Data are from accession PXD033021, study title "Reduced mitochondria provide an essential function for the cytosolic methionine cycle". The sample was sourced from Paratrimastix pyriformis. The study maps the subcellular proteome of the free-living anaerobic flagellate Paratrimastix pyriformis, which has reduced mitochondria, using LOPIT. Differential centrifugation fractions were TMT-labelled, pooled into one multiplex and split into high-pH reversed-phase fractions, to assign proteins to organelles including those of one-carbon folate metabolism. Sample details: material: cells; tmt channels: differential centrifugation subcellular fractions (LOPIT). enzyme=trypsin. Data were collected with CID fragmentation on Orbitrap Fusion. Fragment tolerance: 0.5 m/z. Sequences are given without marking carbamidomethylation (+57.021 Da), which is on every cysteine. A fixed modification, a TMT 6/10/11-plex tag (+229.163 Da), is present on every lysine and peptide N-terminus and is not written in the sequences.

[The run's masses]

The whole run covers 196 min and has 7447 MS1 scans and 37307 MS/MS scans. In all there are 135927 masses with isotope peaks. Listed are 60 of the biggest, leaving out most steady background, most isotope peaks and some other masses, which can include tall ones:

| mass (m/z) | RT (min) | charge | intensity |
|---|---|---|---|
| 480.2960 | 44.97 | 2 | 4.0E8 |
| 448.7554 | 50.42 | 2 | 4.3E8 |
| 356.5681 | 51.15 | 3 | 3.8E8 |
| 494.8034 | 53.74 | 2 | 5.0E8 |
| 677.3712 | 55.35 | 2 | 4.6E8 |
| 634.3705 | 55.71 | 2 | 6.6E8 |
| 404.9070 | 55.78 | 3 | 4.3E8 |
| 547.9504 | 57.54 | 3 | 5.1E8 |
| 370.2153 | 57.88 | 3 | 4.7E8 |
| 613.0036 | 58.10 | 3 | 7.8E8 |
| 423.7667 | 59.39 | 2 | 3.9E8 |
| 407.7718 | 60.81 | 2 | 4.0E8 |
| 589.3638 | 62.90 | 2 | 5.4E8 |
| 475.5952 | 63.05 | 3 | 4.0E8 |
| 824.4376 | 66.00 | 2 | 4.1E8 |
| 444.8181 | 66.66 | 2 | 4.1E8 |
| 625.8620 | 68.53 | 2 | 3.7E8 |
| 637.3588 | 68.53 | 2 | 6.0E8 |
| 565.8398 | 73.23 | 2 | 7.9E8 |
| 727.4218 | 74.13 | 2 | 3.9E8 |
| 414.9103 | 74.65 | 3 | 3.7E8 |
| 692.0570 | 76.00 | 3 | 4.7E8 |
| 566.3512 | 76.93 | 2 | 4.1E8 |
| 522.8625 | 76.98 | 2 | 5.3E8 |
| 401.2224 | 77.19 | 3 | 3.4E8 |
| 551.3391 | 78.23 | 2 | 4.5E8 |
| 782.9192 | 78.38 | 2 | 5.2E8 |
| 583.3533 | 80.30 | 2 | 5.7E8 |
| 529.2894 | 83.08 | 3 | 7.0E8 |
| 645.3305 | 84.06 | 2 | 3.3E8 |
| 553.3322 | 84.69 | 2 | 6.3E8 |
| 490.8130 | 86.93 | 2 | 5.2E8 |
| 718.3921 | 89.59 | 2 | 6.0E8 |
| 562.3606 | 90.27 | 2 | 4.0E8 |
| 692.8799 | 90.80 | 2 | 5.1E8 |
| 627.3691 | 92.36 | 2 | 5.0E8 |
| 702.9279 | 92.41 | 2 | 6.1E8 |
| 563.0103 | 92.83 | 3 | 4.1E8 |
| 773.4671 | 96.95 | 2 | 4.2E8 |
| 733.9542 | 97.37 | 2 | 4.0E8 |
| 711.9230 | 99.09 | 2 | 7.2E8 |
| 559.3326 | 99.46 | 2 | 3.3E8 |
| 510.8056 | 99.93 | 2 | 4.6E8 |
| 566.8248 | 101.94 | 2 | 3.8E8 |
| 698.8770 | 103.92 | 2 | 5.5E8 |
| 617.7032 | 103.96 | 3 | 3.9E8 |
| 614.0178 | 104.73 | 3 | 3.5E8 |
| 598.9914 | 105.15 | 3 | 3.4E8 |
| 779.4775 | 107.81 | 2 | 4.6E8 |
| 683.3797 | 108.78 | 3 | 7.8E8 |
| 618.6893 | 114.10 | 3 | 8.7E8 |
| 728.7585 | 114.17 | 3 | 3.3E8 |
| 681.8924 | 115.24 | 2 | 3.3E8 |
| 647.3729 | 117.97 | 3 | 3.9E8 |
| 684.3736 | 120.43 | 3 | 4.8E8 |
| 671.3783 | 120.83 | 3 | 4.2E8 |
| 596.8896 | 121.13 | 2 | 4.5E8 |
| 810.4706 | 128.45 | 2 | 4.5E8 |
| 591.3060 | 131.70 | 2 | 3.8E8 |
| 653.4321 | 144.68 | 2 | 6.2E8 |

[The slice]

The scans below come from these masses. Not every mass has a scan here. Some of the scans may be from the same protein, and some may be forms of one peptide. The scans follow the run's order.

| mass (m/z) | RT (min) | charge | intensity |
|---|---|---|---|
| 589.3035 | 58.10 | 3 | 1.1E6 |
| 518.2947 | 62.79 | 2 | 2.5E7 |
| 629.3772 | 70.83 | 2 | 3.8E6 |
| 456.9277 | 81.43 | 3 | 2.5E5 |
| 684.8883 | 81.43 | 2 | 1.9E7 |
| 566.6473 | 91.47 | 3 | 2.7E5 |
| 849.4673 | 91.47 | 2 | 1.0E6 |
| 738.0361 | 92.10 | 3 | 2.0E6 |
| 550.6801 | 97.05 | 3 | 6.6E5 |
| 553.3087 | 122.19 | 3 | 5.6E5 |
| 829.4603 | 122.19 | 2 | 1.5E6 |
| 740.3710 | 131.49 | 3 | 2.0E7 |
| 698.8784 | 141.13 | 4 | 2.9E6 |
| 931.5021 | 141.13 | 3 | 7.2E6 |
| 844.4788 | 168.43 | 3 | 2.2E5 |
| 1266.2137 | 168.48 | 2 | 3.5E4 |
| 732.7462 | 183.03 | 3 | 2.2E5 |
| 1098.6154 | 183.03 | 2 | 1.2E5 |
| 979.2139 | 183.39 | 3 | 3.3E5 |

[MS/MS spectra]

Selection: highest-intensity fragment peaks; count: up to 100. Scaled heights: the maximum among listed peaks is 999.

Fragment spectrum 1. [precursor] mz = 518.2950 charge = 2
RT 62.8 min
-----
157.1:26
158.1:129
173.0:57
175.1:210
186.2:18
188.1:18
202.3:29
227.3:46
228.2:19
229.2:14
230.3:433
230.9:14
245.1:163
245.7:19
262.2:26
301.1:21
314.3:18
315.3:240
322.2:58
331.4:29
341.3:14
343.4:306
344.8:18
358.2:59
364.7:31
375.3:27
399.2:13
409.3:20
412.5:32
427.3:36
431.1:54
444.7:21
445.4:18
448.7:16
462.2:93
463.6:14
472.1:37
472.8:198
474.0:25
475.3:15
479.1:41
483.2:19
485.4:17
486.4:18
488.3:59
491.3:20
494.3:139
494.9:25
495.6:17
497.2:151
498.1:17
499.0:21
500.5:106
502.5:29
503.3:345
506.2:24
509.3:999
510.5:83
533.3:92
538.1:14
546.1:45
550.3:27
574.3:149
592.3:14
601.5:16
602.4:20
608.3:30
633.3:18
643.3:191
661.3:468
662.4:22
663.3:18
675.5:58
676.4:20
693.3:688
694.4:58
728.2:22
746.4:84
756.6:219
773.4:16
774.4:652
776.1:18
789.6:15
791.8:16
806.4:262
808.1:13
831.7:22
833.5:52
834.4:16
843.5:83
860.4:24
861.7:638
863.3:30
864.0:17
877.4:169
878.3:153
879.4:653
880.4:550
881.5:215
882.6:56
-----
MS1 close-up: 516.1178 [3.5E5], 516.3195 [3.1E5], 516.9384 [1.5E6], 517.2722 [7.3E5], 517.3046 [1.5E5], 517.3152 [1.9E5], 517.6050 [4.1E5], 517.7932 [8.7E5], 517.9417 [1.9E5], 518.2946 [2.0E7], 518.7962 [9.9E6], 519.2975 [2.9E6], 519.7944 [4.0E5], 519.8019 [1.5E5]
Proposed sequence: ICASLSR, probability 0.99
Source protein: Long-chain primary alcohol dehydrogenase AdhA (PAPYR_3614, A0ABQ8UM26)
Marked peaks: 157.1 (y1-H2O) | 158.1 (y1-NH3) | 175.1 (y1) | 245.1 (y2-NH3) | 262.2 (y2) | 315.3 (a1) | 343.4 (b1) | 358.2 (y3-NH3) | 375.3 (y3) | 462.2 (y4) | 503.3 (b2) | 509.3 (p-H2O^2) | 533.3 (y5) | 574.3 (b3) | 643.3 (b4-H2O) | 661.3 (b4) | 662.4 (b4 M+1) | 693.3 (y6) | 694.4 (y6 M+1) | 746.4 (a5) | 774.4 (b5) | 843.5 (b6-H2O)

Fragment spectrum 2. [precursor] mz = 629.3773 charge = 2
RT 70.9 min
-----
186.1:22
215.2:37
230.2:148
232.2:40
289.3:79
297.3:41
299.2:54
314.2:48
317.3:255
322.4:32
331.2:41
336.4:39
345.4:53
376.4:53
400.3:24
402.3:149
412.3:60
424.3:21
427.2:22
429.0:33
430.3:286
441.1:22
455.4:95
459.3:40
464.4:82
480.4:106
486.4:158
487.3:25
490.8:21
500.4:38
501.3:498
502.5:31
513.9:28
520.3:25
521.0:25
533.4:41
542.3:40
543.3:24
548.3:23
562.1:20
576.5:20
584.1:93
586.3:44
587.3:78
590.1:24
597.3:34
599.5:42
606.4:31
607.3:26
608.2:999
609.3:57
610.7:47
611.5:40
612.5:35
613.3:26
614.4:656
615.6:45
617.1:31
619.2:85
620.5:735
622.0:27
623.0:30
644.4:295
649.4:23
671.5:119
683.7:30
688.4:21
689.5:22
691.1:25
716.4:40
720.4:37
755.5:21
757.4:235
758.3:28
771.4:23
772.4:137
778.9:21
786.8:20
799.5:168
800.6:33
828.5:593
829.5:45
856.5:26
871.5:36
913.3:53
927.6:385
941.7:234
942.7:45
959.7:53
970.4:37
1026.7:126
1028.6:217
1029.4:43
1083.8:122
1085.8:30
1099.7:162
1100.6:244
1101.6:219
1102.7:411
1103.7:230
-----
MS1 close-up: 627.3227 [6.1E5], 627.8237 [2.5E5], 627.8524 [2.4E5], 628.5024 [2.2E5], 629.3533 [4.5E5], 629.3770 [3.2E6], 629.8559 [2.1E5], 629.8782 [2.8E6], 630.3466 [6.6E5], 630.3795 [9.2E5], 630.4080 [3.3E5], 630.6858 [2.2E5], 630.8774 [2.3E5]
Proposed sequence: SIALGQQVGR, probability 0.99
Source protein: Long-chain primary alcohol dehydrogenase AdhA (PAPYR_3614, A0ABQ8UM26)
Marked peaks: 215.2 (y2-NH3) | 232.2 (y2) | 289.3 (a1) | 317.3 (b1) | 331.2 (y3) | 402.3 (a2) | 412.3 (b2-H2O) | 430.3 (b2) | 459.3 (y4) | 501.3 (b3) | 587.3 (y5) | 614.4 (b4) | 615.6 (b4 M+1) | 620.5 (p-H2O^2) | 644.4 (y6) | 671.5 (b5) | 757.4 (y7) | 758.3 (y7 M+1) | 799.5 (b6) | 800.6 (b6 M+1) | 828.5 (y8) | 829.5 (y8 M+1) | 927.6 (b7) | 941.7 (y9) | 942.7 (y9 M+1) | 1026.7 (b8) | 1083.8 (b9)

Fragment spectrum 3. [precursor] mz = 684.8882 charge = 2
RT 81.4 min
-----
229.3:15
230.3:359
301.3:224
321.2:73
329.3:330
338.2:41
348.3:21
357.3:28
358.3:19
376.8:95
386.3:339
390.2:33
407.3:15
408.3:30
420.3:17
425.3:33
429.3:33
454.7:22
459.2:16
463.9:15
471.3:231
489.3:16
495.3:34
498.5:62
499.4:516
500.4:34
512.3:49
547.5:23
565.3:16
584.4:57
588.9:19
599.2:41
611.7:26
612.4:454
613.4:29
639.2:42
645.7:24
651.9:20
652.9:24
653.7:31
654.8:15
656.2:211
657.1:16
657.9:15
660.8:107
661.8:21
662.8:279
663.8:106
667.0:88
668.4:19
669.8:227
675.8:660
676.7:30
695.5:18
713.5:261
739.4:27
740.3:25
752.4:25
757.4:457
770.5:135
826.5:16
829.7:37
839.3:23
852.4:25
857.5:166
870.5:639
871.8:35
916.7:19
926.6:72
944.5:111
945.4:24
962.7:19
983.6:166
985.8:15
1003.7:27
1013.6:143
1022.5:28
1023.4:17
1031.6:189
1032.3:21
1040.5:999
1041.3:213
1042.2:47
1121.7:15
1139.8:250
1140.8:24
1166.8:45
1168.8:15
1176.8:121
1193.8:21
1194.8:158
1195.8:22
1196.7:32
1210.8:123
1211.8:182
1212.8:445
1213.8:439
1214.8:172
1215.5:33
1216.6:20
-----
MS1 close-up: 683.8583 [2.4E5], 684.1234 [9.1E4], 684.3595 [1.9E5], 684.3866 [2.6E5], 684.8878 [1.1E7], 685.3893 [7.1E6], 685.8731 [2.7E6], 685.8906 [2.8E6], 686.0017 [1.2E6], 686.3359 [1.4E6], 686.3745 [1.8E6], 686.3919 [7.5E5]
Proposed sequence: VGIITGSSSYR, probability 0.99
Source protein: Long-chain primary alcohol dehydrogenase AdhA (PAPYR_3614, A0ABQ8UM26)
Marked peaks: 301.3 (a1) | 321.2 (y2-NH3) | 329.3 (b1) | 338.2 (y2) | 386.3 (b2) | 408.3 (y3-NH3) | 425.3 (y3) | 471.3 (a3) | 495.3 (y4-NH3) | 499.4 (b3) | 500.4 (b3 M+1) | 512.3 (y4) | 584.4 (a4) | 599.2 (y5) | 612.4 (b4) | 613.4 (b4 M+1) | 656.2 (y6) | 657.1 (y6 M+1) | 675.8 (p-H2O^2) | 713.5 (b5) | 739.4 (y7-H2O) | 757.4 (y7) | 770.5 (b6) | 852.4 (y8-H2O) | 857.5 (b7) | 870.5 (y8) | 926.6 (b8-H2O) | 944.5 (b8) | 945.4 (b8 M+1) | 983.6 (y9) | 1013.6 (b9-H2O) | 1022.5 (y10-H2O) | 1023.4 (y10-H2O M+1) | 1031.6 (b9) | 1040.5 (y10)

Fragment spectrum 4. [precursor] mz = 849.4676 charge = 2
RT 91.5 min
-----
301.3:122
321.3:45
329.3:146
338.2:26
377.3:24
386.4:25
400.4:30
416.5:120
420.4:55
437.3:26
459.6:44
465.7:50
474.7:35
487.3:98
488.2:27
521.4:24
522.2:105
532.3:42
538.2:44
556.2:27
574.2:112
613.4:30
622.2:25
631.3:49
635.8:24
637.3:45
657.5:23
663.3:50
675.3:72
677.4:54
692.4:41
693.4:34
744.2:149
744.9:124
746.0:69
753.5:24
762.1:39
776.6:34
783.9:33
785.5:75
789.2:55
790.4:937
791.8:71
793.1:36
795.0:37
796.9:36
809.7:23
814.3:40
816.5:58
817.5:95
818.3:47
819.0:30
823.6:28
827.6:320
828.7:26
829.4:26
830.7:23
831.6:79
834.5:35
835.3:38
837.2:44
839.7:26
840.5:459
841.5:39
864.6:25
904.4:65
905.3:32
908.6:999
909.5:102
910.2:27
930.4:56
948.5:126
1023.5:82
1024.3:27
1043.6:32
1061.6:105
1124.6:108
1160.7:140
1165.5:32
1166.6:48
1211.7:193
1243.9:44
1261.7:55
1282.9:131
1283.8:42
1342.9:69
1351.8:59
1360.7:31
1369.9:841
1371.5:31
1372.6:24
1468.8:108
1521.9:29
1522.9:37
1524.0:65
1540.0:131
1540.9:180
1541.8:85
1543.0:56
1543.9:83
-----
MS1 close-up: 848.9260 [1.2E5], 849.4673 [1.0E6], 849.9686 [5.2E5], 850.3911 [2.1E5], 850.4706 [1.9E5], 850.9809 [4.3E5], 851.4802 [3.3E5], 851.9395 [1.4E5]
Proposed sequence: VSASTDGTIVTVYR, probability 0.99
Source protein: Exoskeleton protein RP43 (PAPYR_3581, A0ABQ8UP16)
Marked peaks: 301.3 (a1) | 329.3 (b1) | 338.2 (y2) | 416.5 (b2) | 420.4 (y3-NH3) | 437.3 (y3) | 487.3 (b3) | 488.2 (b3 M+1) | 521.4 (y4-NH3) | 574.2 (b4) | 657.5 (b5-H2O) | 790.4 (b6) | 840.5 (p-H2O^2) | 908.6 (y8) | 909.5 (y8 M+1) | 948.5 (b8) | 1023.5 (y9) | 1043.6 (b9-H2O) | 1061.6 (b9) | 1124.6 (y10) | 1160.7 (b10) | 1211.7 (y11) | 1261.7 (b11) | 1282.9 (y12) | 1283.8 (y12 M+1) | 1342.9 (b12-H2O) | 1351.8 (y13-H2O) | 1369.9 (y13)

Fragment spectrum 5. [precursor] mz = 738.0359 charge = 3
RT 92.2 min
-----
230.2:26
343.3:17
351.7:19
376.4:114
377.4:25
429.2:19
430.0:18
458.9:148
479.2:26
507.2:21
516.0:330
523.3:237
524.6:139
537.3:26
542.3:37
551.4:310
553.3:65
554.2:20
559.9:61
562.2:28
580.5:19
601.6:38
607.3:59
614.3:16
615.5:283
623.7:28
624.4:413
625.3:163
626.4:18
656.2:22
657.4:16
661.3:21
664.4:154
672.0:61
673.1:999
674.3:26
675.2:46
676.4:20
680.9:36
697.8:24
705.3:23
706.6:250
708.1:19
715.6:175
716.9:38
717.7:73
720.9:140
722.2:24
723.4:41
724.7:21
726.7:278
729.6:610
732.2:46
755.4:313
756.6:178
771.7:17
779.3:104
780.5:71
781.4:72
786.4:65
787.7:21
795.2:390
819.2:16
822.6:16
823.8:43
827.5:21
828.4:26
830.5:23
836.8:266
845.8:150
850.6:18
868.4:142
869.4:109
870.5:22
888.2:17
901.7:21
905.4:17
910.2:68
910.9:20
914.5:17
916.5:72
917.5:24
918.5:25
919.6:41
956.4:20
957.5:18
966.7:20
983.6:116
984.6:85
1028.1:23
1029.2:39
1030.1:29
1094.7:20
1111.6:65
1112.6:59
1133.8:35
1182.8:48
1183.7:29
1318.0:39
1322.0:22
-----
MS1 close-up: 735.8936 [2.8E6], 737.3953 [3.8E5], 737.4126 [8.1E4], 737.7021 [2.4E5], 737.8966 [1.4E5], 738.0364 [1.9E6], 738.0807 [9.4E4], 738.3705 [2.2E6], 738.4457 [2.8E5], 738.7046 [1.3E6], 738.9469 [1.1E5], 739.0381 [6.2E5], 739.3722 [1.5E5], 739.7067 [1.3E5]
Proposed sequence: CYPEHNAQDLMTFK, probability 0.99
Source protein: Long-chain primary alcohol dehydrogenase AdhA (PAPYR_3614, A0ABQ8UM26)
Marked peaks: 376.4 (y1) | 377.4 (y1 M+1) | 458.9 (b5^2) | 516.0 (b6^2) | 523.3 (y2) | 551.4 (b7^2) | 553.3 (b2) | 554.2 (b2 M+1) | 607.3 (y3-NH3) | 615.5 (b8^2) | 624.4 (y3) | 625.3 (y3 M+1) | 673.1 (b9^2) | 729.6 (b10^2) | 755.4 (y4) | 779.3 (b4) | 795.2 (b11^2) | 830.5 (y12^2) | 836.8 (b12-NH3^2 or b12-H2O^2) | 845.8 (b12^2) | 868.4 (y5) | 916.5 (b5) | 917.5 (b5 M+1) | 983.6 (y6) | 984.6 (y6 M+1) | 1111.6 (y7) | 1182.8 (y8) | 1183.7 (y8 M+1)

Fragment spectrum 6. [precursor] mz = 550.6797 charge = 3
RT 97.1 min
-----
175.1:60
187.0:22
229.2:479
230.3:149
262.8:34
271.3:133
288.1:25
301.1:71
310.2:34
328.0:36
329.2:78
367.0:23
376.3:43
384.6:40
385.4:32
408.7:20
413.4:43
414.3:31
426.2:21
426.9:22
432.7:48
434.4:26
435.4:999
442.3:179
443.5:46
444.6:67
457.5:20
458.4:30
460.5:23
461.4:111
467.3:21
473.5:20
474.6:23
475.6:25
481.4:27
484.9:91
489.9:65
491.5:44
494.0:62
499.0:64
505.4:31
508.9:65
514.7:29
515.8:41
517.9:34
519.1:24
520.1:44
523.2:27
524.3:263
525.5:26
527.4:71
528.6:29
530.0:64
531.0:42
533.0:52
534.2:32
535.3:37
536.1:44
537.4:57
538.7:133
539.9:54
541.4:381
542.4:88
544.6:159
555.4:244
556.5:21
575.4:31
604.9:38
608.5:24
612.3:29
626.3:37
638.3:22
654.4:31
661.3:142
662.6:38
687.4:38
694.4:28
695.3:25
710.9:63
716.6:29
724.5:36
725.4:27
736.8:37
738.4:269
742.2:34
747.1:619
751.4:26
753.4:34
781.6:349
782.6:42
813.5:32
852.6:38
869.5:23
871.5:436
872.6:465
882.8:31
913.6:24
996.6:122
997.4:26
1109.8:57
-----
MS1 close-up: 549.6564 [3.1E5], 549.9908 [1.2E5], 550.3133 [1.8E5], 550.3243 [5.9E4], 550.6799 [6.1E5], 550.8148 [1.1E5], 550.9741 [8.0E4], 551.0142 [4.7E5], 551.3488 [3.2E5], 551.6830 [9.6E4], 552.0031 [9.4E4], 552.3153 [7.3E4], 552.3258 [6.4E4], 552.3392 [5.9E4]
Proposed sequence: VLLPETGGIPIRR, probability 0.99
Source protein: Chaperonin 10 (PAPYR_1229, A0ABQ8USF9)
Marked peaks: 175.1 (y1) | 271.3 (y4^2) | 329.2 (b1) | 435.4 (y8^2) | 442.3 (b2) | 443.5 (b2 M+1) | 461.4 (b7-H2O^2) | 524.3 (y4-NH3) | 527.4 (a3) | 541.4 (y4) | 542.4 (y4 M+1) | 544.6 (p-H2O^3) | 555.4 (b3 or b9^2) | 604.9 (y11^2) | 654.4 (y5) | 661.3 (y12^2) | 738.4 (b12^2) | 781.6 (b5) | 782.6 (b5 M+1) | 869.5 (y8) | 996.6 (b8) | 997.4 (b8 M+1)

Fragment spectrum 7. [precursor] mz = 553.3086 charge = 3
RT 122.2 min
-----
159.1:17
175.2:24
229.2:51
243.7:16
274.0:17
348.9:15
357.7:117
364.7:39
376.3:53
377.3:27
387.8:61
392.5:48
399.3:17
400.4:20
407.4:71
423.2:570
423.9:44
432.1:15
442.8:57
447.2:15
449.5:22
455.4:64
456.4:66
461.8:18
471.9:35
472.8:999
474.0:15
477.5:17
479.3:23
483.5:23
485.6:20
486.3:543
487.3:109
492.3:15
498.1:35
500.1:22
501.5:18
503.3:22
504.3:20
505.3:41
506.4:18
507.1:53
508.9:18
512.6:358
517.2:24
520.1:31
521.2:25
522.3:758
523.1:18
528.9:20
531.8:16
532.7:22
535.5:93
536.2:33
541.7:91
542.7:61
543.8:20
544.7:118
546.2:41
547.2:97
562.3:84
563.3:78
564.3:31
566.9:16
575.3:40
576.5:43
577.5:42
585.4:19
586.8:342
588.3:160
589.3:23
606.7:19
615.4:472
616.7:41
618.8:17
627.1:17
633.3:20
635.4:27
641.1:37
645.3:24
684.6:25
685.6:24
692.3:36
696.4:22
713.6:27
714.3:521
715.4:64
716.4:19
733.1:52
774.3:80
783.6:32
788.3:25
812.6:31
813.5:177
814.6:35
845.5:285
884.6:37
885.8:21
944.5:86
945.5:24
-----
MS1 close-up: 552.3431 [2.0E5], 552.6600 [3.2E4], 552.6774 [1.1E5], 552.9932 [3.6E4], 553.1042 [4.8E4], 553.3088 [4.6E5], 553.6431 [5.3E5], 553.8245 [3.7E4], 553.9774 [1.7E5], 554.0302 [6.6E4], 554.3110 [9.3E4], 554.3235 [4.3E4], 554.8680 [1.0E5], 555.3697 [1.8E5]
Proposed sequence: SN[+0.9840]GVWAVVEPTLR, probability 0.98
Source protein: Long-chain primary alcohol dehydrogenase AdhA (PAPYR_3614, A0ABQ8UM26)
Marked peaks: 175.2 (y1) | 357.7 (y6^2) | 423.2 (b6^2) | 442.8 (y8^2) | 472.8 (b7^2) | 486.3 (y4) | 487.3 (y4 M+1) | 522.3 (b8^2) | 535.5 (y9^2) | 547.2 (p-H2O^3) | 586.8 (b9^2) | 588.3 (b4) | 589.3 (b4 M+1) | 615.4 (y5) | 714.3 (y6) | 715.4 (y6 M+1) | 774.3 (b5) | 813.5 (y7) | 814.6 (y7 M+1) | 845.5 (b6) | 884.6 (y8) | 885.8 (y8 M+1) | 944.5 (b7) | 945.5 (b7 M+1)

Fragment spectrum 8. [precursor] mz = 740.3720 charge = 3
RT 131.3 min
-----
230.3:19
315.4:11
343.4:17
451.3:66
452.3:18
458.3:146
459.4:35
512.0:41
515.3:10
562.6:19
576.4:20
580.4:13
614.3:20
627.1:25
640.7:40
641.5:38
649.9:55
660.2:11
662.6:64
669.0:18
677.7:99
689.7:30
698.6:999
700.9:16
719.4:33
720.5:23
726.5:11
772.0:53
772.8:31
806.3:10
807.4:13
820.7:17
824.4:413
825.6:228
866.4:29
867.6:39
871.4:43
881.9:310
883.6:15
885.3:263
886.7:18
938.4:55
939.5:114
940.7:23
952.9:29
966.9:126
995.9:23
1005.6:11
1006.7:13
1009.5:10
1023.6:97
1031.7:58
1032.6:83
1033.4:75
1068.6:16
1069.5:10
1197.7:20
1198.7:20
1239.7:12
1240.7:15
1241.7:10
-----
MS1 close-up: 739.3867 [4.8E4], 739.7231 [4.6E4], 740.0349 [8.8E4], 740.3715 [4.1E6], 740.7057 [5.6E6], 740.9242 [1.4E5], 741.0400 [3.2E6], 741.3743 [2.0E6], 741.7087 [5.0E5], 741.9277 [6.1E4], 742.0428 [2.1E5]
Proposed sequence: LDGFGFREEDFPEYLR, probability 0.99
Source protein: Long-chain primary alcohol dehydrogenase AdhA (PAPYR_3614, A0ABQ8UM26)
Marked peaks: 451.3 (y3) | 452.3 (y3 M+1) | 458.3 (b2) | 459.4 (b2 M+1) | 512.0 (b7^2) | 576.4 (b8^2) | 677.7 (y10^2) | 698.6 (b10^2) | 719.4 (b5) | 772.0 (b11^2) | 824.4 (y6) | 825.6 (y6 M+1) | 866.4 (b6) | 881.9 (y14^2) | 885.3 (b13^2) | 939.5 (y7) | 940.7 (y7 M+1) | 966.9 (b14^2) | 1068.6 (y8) | 1069.5 (y8 M+1) | 1197.7 (y9)

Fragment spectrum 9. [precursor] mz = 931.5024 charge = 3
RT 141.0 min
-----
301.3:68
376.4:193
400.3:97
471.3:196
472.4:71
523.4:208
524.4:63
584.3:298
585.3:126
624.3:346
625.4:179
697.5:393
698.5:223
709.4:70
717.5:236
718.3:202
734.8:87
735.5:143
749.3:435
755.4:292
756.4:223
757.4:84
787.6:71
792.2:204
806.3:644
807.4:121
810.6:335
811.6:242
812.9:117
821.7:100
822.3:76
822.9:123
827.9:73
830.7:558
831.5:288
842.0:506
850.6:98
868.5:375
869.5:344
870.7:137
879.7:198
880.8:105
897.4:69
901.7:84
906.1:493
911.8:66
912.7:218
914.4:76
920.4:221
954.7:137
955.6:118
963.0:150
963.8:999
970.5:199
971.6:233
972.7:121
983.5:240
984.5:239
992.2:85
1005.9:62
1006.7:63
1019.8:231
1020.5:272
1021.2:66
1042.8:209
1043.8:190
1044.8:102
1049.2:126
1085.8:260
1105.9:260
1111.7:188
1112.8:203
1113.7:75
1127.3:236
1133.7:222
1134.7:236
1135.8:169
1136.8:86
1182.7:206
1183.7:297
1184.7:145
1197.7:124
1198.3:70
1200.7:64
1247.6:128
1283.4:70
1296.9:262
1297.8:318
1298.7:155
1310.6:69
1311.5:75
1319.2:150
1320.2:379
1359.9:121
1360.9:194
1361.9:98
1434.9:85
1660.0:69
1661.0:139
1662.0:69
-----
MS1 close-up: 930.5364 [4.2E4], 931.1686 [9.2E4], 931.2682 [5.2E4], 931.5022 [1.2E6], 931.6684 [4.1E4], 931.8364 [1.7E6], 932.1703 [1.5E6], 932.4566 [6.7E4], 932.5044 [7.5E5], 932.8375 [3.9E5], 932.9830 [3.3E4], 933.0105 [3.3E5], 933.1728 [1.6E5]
Relative to scan 5, the neutral mass is about 580.40 Da heavier. Recurring here: that scan's y2, y3, y4, y5, y6, y7, y8 and y12^2. Moved by the same mass, divided by the ion's charge: scan 5's b2 to 1133.7 (b8 here), b4 to 1359.9 (b10 here), b5^2 to 749.3 (b11^2 here), b6^2 to 806.3 (b12^2 here), b9^2 to 963.0 (b15^2 here).
Proposed sequence: AVAILLCYPEHNAQDLMTFK, probability 0.99
Source protein: Long-chain primary alcohol dehydrogenase AdhA (PAPYR_3614, A0ABQ8UM26)
Marked peaks: 301.3 (b1) | 376.4 (y1) | 400.3 (b2) | 471.3 (b3) | 472.4 (b3 M+1) | 523.4 (y2) | 524.4 (y2 M+1) | 584.3 (b4) | 585.3 (b4 M+1) | 624.3 (y3) | 625.4 (y3 M+1) | 697.5 (b5) | 698.5 (b5 M+1) | 717.5 (y10^2) | 749.3 (b11^2) | 755.4 (y4) | 806.3 (b12^2) | 810.6 (b6) | 830.7 (y12^2) | 868.5 (y5) | 911.8 (y13^2) | 963.0 (b15^2) | 970.5 (b7) | 983.5 (y6) | 992.2 (y14^2) | 1019.8 (b16^2) | 1111.7 (y7) | 1133.7 (b8) | 1182.7 (y8) | 1359.9 (b10) | 1660.0 (y12)

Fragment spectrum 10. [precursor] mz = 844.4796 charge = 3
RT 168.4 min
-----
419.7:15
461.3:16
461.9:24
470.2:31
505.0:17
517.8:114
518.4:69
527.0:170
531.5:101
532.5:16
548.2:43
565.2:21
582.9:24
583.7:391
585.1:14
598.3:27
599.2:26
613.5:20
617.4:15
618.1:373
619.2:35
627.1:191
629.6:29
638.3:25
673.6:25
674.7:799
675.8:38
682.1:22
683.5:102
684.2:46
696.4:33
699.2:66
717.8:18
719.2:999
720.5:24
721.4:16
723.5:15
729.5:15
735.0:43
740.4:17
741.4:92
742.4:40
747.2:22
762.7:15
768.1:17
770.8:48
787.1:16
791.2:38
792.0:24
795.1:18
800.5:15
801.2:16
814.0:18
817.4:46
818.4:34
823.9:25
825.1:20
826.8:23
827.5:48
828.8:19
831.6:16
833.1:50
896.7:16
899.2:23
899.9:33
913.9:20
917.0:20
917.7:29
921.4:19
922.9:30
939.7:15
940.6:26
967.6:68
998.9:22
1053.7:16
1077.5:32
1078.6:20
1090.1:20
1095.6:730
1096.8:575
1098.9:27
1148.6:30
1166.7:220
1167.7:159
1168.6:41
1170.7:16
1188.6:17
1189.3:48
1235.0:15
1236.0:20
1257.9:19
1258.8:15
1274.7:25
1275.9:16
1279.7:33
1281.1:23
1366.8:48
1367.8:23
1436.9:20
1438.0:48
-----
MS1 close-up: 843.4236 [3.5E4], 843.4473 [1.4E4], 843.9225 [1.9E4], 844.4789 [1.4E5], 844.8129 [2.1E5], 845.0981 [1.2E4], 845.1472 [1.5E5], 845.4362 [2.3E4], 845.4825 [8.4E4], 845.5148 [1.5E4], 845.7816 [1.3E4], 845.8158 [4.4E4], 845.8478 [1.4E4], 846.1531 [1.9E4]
Proposed sequence: TTVPLPTLLSLAPVEATDEVVH, probability 0.99
Source protein: Long-chain primary alcohol dehydrogenase AdhA (PAPYR_3614, A0ABQ8UM26)
Marked peaks: 527.0 (b8^2) | 531.5 (b3) | 532.5 (b3 M+1) | 583.7 (y11^2 or b9^2) | 598.3 (y5) | 627.1 (b10^2) | 674.7 (b11-H2O^2) | 683.5 (b11^2) | 719.2 (b12^2) | 741.4 (b5) | 742.4 (b5 M+1) | 1095.6 (y10) | 1166.7 (y11) | 1167.7 (y11 M+1) | 1279.7 (y12) | 1366.8 (y13) | 1367.8 (y13 M+1)

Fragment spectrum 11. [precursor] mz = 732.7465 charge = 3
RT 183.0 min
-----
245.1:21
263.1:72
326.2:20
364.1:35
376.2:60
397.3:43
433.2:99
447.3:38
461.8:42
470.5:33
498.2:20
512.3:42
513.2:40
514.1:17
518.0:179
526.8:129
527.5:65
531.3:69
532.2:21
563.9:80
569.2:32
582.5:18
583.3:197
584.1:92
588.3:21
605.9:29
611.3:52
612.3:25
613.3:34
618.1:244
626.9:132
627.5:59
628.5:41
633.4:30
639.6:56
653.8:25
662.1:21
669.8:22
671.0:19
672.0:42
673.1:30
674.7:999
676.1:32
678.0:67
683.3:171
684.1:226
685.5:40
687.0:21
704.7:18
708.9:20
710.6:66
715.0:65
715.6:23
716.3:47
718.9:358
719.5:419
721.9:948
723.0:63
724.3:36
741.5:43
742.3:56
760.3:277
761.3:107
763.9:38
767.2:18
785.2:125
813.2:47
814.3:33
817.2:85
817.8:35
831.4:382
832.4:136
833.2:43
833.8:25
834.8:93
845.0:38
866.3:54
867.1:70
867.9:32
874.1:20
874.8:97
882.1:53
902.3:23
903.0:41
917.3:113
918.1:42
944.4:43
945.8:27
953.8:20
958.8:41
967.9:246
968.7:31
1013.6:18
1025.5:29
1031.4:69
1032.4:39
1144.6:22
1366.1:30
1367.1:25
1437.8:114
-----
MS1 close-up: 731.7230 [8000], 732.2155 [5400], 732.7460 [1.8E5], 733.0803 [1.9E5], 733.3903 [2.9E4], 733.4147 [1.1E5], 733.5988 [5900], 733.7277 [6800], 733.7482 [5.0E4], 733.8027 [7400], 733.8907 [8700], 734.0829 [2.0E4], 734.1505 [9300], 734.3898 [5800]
Against scan 10, the neutral mass is about 335.20 Da lighter. Shared peaks include scan 10's b3, b5, b8^2, b10^2, b11^2 and b12^2. Moved by the same mass: scan 10's y5 to 263.1 (y2 here), y10 to 760.3 (y7 here), y11 to 831.4 (y8 here), y12 to 944.4 (y9 here), y13 to 1031.4 (y10 here).
Proposed sequence: TTVPLPTLLSLAPVEATDE, probability 0.90
Source protein: Long-chain primary alcohol dehydrogenase AdhA (PAPYR_3614, A0ABQ8UM26)
Marked peaks: 245.1 (y2-H2O) | 263.1 (y2) | 364.1 (y3) | 526.8 (b8^2) | 531.3 (b3) | 532.2 (b3 M+1) | 583.3 (b9^2) | 618.1 (b10-H2O^2) | 626.9 (b10^2) | 674.7 (b11-H2O^2) | 683.3 (b11^2) | 718.9 (b12^2) | 741.5 (b5) | 742.3 (y7-H2O) | 760.3 (y7) | 761.3 (y7 M+1) | 817.2 (b14^2) | 831.4 (y8) | 832.4 (y8 M+1) | 917.3 (b16^2) | 944.4 (y9) | 967.9 (b17^2) | 1031.4 (y10) | 1032.4 (y10 M+1) | 1144.6 (y11)

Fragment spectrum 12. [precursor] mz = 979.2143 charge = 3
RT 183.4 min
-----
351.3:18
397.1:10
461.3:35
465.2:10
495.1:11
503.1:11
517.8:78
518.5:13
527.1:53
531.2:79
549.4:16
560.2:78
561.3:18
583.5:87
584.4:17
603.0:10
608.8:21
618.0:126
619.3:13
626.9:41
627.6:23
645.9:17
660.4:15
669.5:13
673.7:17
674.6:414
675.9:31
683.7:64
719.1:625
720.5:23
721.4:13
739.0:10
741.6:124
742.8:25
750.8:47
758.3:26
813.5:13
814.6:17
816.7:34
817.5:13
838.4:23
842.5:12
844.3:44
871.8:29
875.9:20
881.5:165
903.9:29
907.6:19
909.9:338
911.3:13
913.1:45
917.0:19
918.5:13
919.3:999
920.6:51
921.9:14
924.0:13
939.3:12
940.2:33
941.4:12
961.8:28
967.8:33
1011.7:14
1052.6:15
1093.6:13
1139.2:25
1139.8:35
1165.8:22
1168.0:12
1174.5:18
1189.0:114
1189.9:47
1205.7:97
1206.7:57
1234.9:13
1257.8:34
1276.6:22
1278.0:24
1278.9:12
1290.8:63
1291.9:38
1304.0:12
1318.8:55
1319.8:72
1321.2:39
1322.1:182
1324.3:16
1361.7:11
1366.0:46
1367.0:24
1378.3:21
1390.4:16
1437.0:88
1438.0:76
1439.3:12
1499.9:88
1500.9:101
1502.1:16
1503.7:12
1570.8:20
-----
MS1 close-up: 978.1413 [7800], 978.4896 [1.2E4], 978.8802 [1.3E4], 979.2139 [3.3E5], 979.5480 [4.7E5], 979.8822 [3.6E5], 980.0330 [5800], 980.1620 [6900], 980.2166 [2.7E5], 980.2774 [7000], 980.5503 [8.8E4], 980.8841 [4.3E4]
Against scan 10, this peptide measures about 404.20 Da heavier. Shared peaks include scan 10's b3, b5 and b12^2. Moved by the same mass: that scan's y10 to 1499.9 (y13 here).
Proposed sequence: TTVPLPTLLSLAPVEATDEVVHQIY, probability 0.90
Source protein: Long-chain primary alcohol dehydrogenase AdhA (PAPYR_3614, A0ABQ8UM26)
Marked peaks: 531.2 (b3) | 560.2 (y4) | 561.3 (y4 M+1) | 583.5 (b9^2) | 719.1 (b12^2) | 741.6 (b5) | 750.8 (y13^2) | 838.4 (b6) | 881.5 (b15^2) | 967.8 (b17^2) | 1139.2 (b20^2) | 1165.8 (b9) | 1189.0 (b21^2) | 1366.0 (b11) | 1367.0 (b11 M+1) | 1437.0 (b12) | 1438.0 (b12 M+1) | 1499.9 (y13) | 1500.9 (y13 M+1)

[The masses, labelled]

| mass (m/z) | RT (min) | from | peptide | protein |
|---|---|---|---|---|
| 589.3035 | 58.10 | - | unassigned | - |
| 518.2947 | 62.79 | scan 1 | ICASLSR | Long-chain primary alcohol dehydrogenase AdhA (A0ABQ8UM26) |
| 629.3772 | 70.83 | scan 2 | SIALGQQVGR | Long-chain primary alcohol dehydrogenase AdhA (A0ABQ8UM26) |
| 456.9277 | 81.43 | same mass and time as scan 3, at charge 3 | VGIITGSSSYR | Long-chain primary alcohol dehydrogenase AdhA (A0ABQ8UM26) |
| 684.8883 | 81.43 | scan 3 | VGIITGSSSYR | Long-chain primary alcohol dehydrogenase AdhA (A0ABQ8UM26) |
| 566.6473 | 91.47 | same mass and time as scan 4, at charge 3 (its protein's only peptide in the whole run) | VSASTDGTIVTVYR | Exoskeleton protein RP43 (A0ABQ8UP16) (rests on one peptide) |
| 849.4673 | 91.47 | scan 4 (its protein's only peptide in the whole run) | VSASTDGTIVTVYR | Exoskeleton protein RP43 (A0ABQ8UP16) (rests on one peptide) |
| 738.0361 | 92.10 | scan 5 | CYPEHNAQDLMTFK | Long-chain primary alcohol dehydrogenase AdhA (A0ABQ8UM26) |
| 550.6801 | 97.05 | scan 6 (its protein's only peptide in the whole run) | VLLPETGGIPIRR | Chaperonin 10 (A0ABQ8USF9) (rests on one peptide) |
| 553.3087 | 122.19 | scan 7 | SN[+0.9840]GVWAVVEPTLR | Long-chain primary alcohol dehydrogenase AdhA (A0ABQ8UM26) |
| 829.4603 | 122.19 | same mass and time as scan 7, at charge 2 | SN[+0.9840]GVWAVVEPTLR | Long-chain primary alcohol dehydrogenase AdhA (A0ABQ8UM26) |
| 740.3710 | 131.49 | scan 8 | LDGFGFREEDFPEYLR | Long-chain primary alcohol dehydrogenase AdhA (A0ABQ8UM26) |
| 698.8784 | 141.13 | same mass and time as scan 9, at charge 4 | AVAILLCYPEHNAQDLMTFK | Long-chain primary alcohol dehydrogenase AdhA (A0ABQ8UM26) |
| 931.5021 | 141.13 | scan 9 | AVAILLCYPEHNAQDLMTFK | Long-chain primary alcohol dehydrogenase AdhA (A0ABQ8UM26) |
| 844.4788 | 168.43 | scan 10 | TTVPLPTLLSLAPVEATDEVVH | Long-chain primary alcohol dehydrogenase AdhA (A0ABQ8UM26) |
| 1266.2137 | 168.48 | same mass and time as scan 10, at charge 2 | TTVPLPTLLSLAPVEATDEVVH | Long-chain primary alcohol dehydrogenase AdhA (A0ABQ8UM26) |
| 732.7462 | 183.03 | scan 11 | TTVPLPTLLSLAPVEATDE | Long-chain primary alcohol dehydrogenase AdhA (A0ABQ8UM26) |
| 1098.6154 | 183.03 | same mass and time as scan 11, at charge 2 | TTVPLPTLLSLAPVEATDE | Long-chain primary alcohol dehydrogenase AdhA (A0ABQ8UM26) |
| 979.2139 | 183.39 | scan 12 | TTVPLPTLLSLAPVEATDEVVHQIY | Long-chain primary alcohol dehydrogenase AdhA (A0ABQ8UM26) |

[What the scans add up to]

- Scans 1, 2, 3, 5, 7, 8, 9, 10, 11 and 12: 10 peptides of Long-chain primary alcohol dehydrogenase AdhA (PAPYR_3614, A0ABQ8UM26). These scans cover residues 59-82, 132-151, 206-212, 239-248, 366-381 and 385-409 of its 420 residues.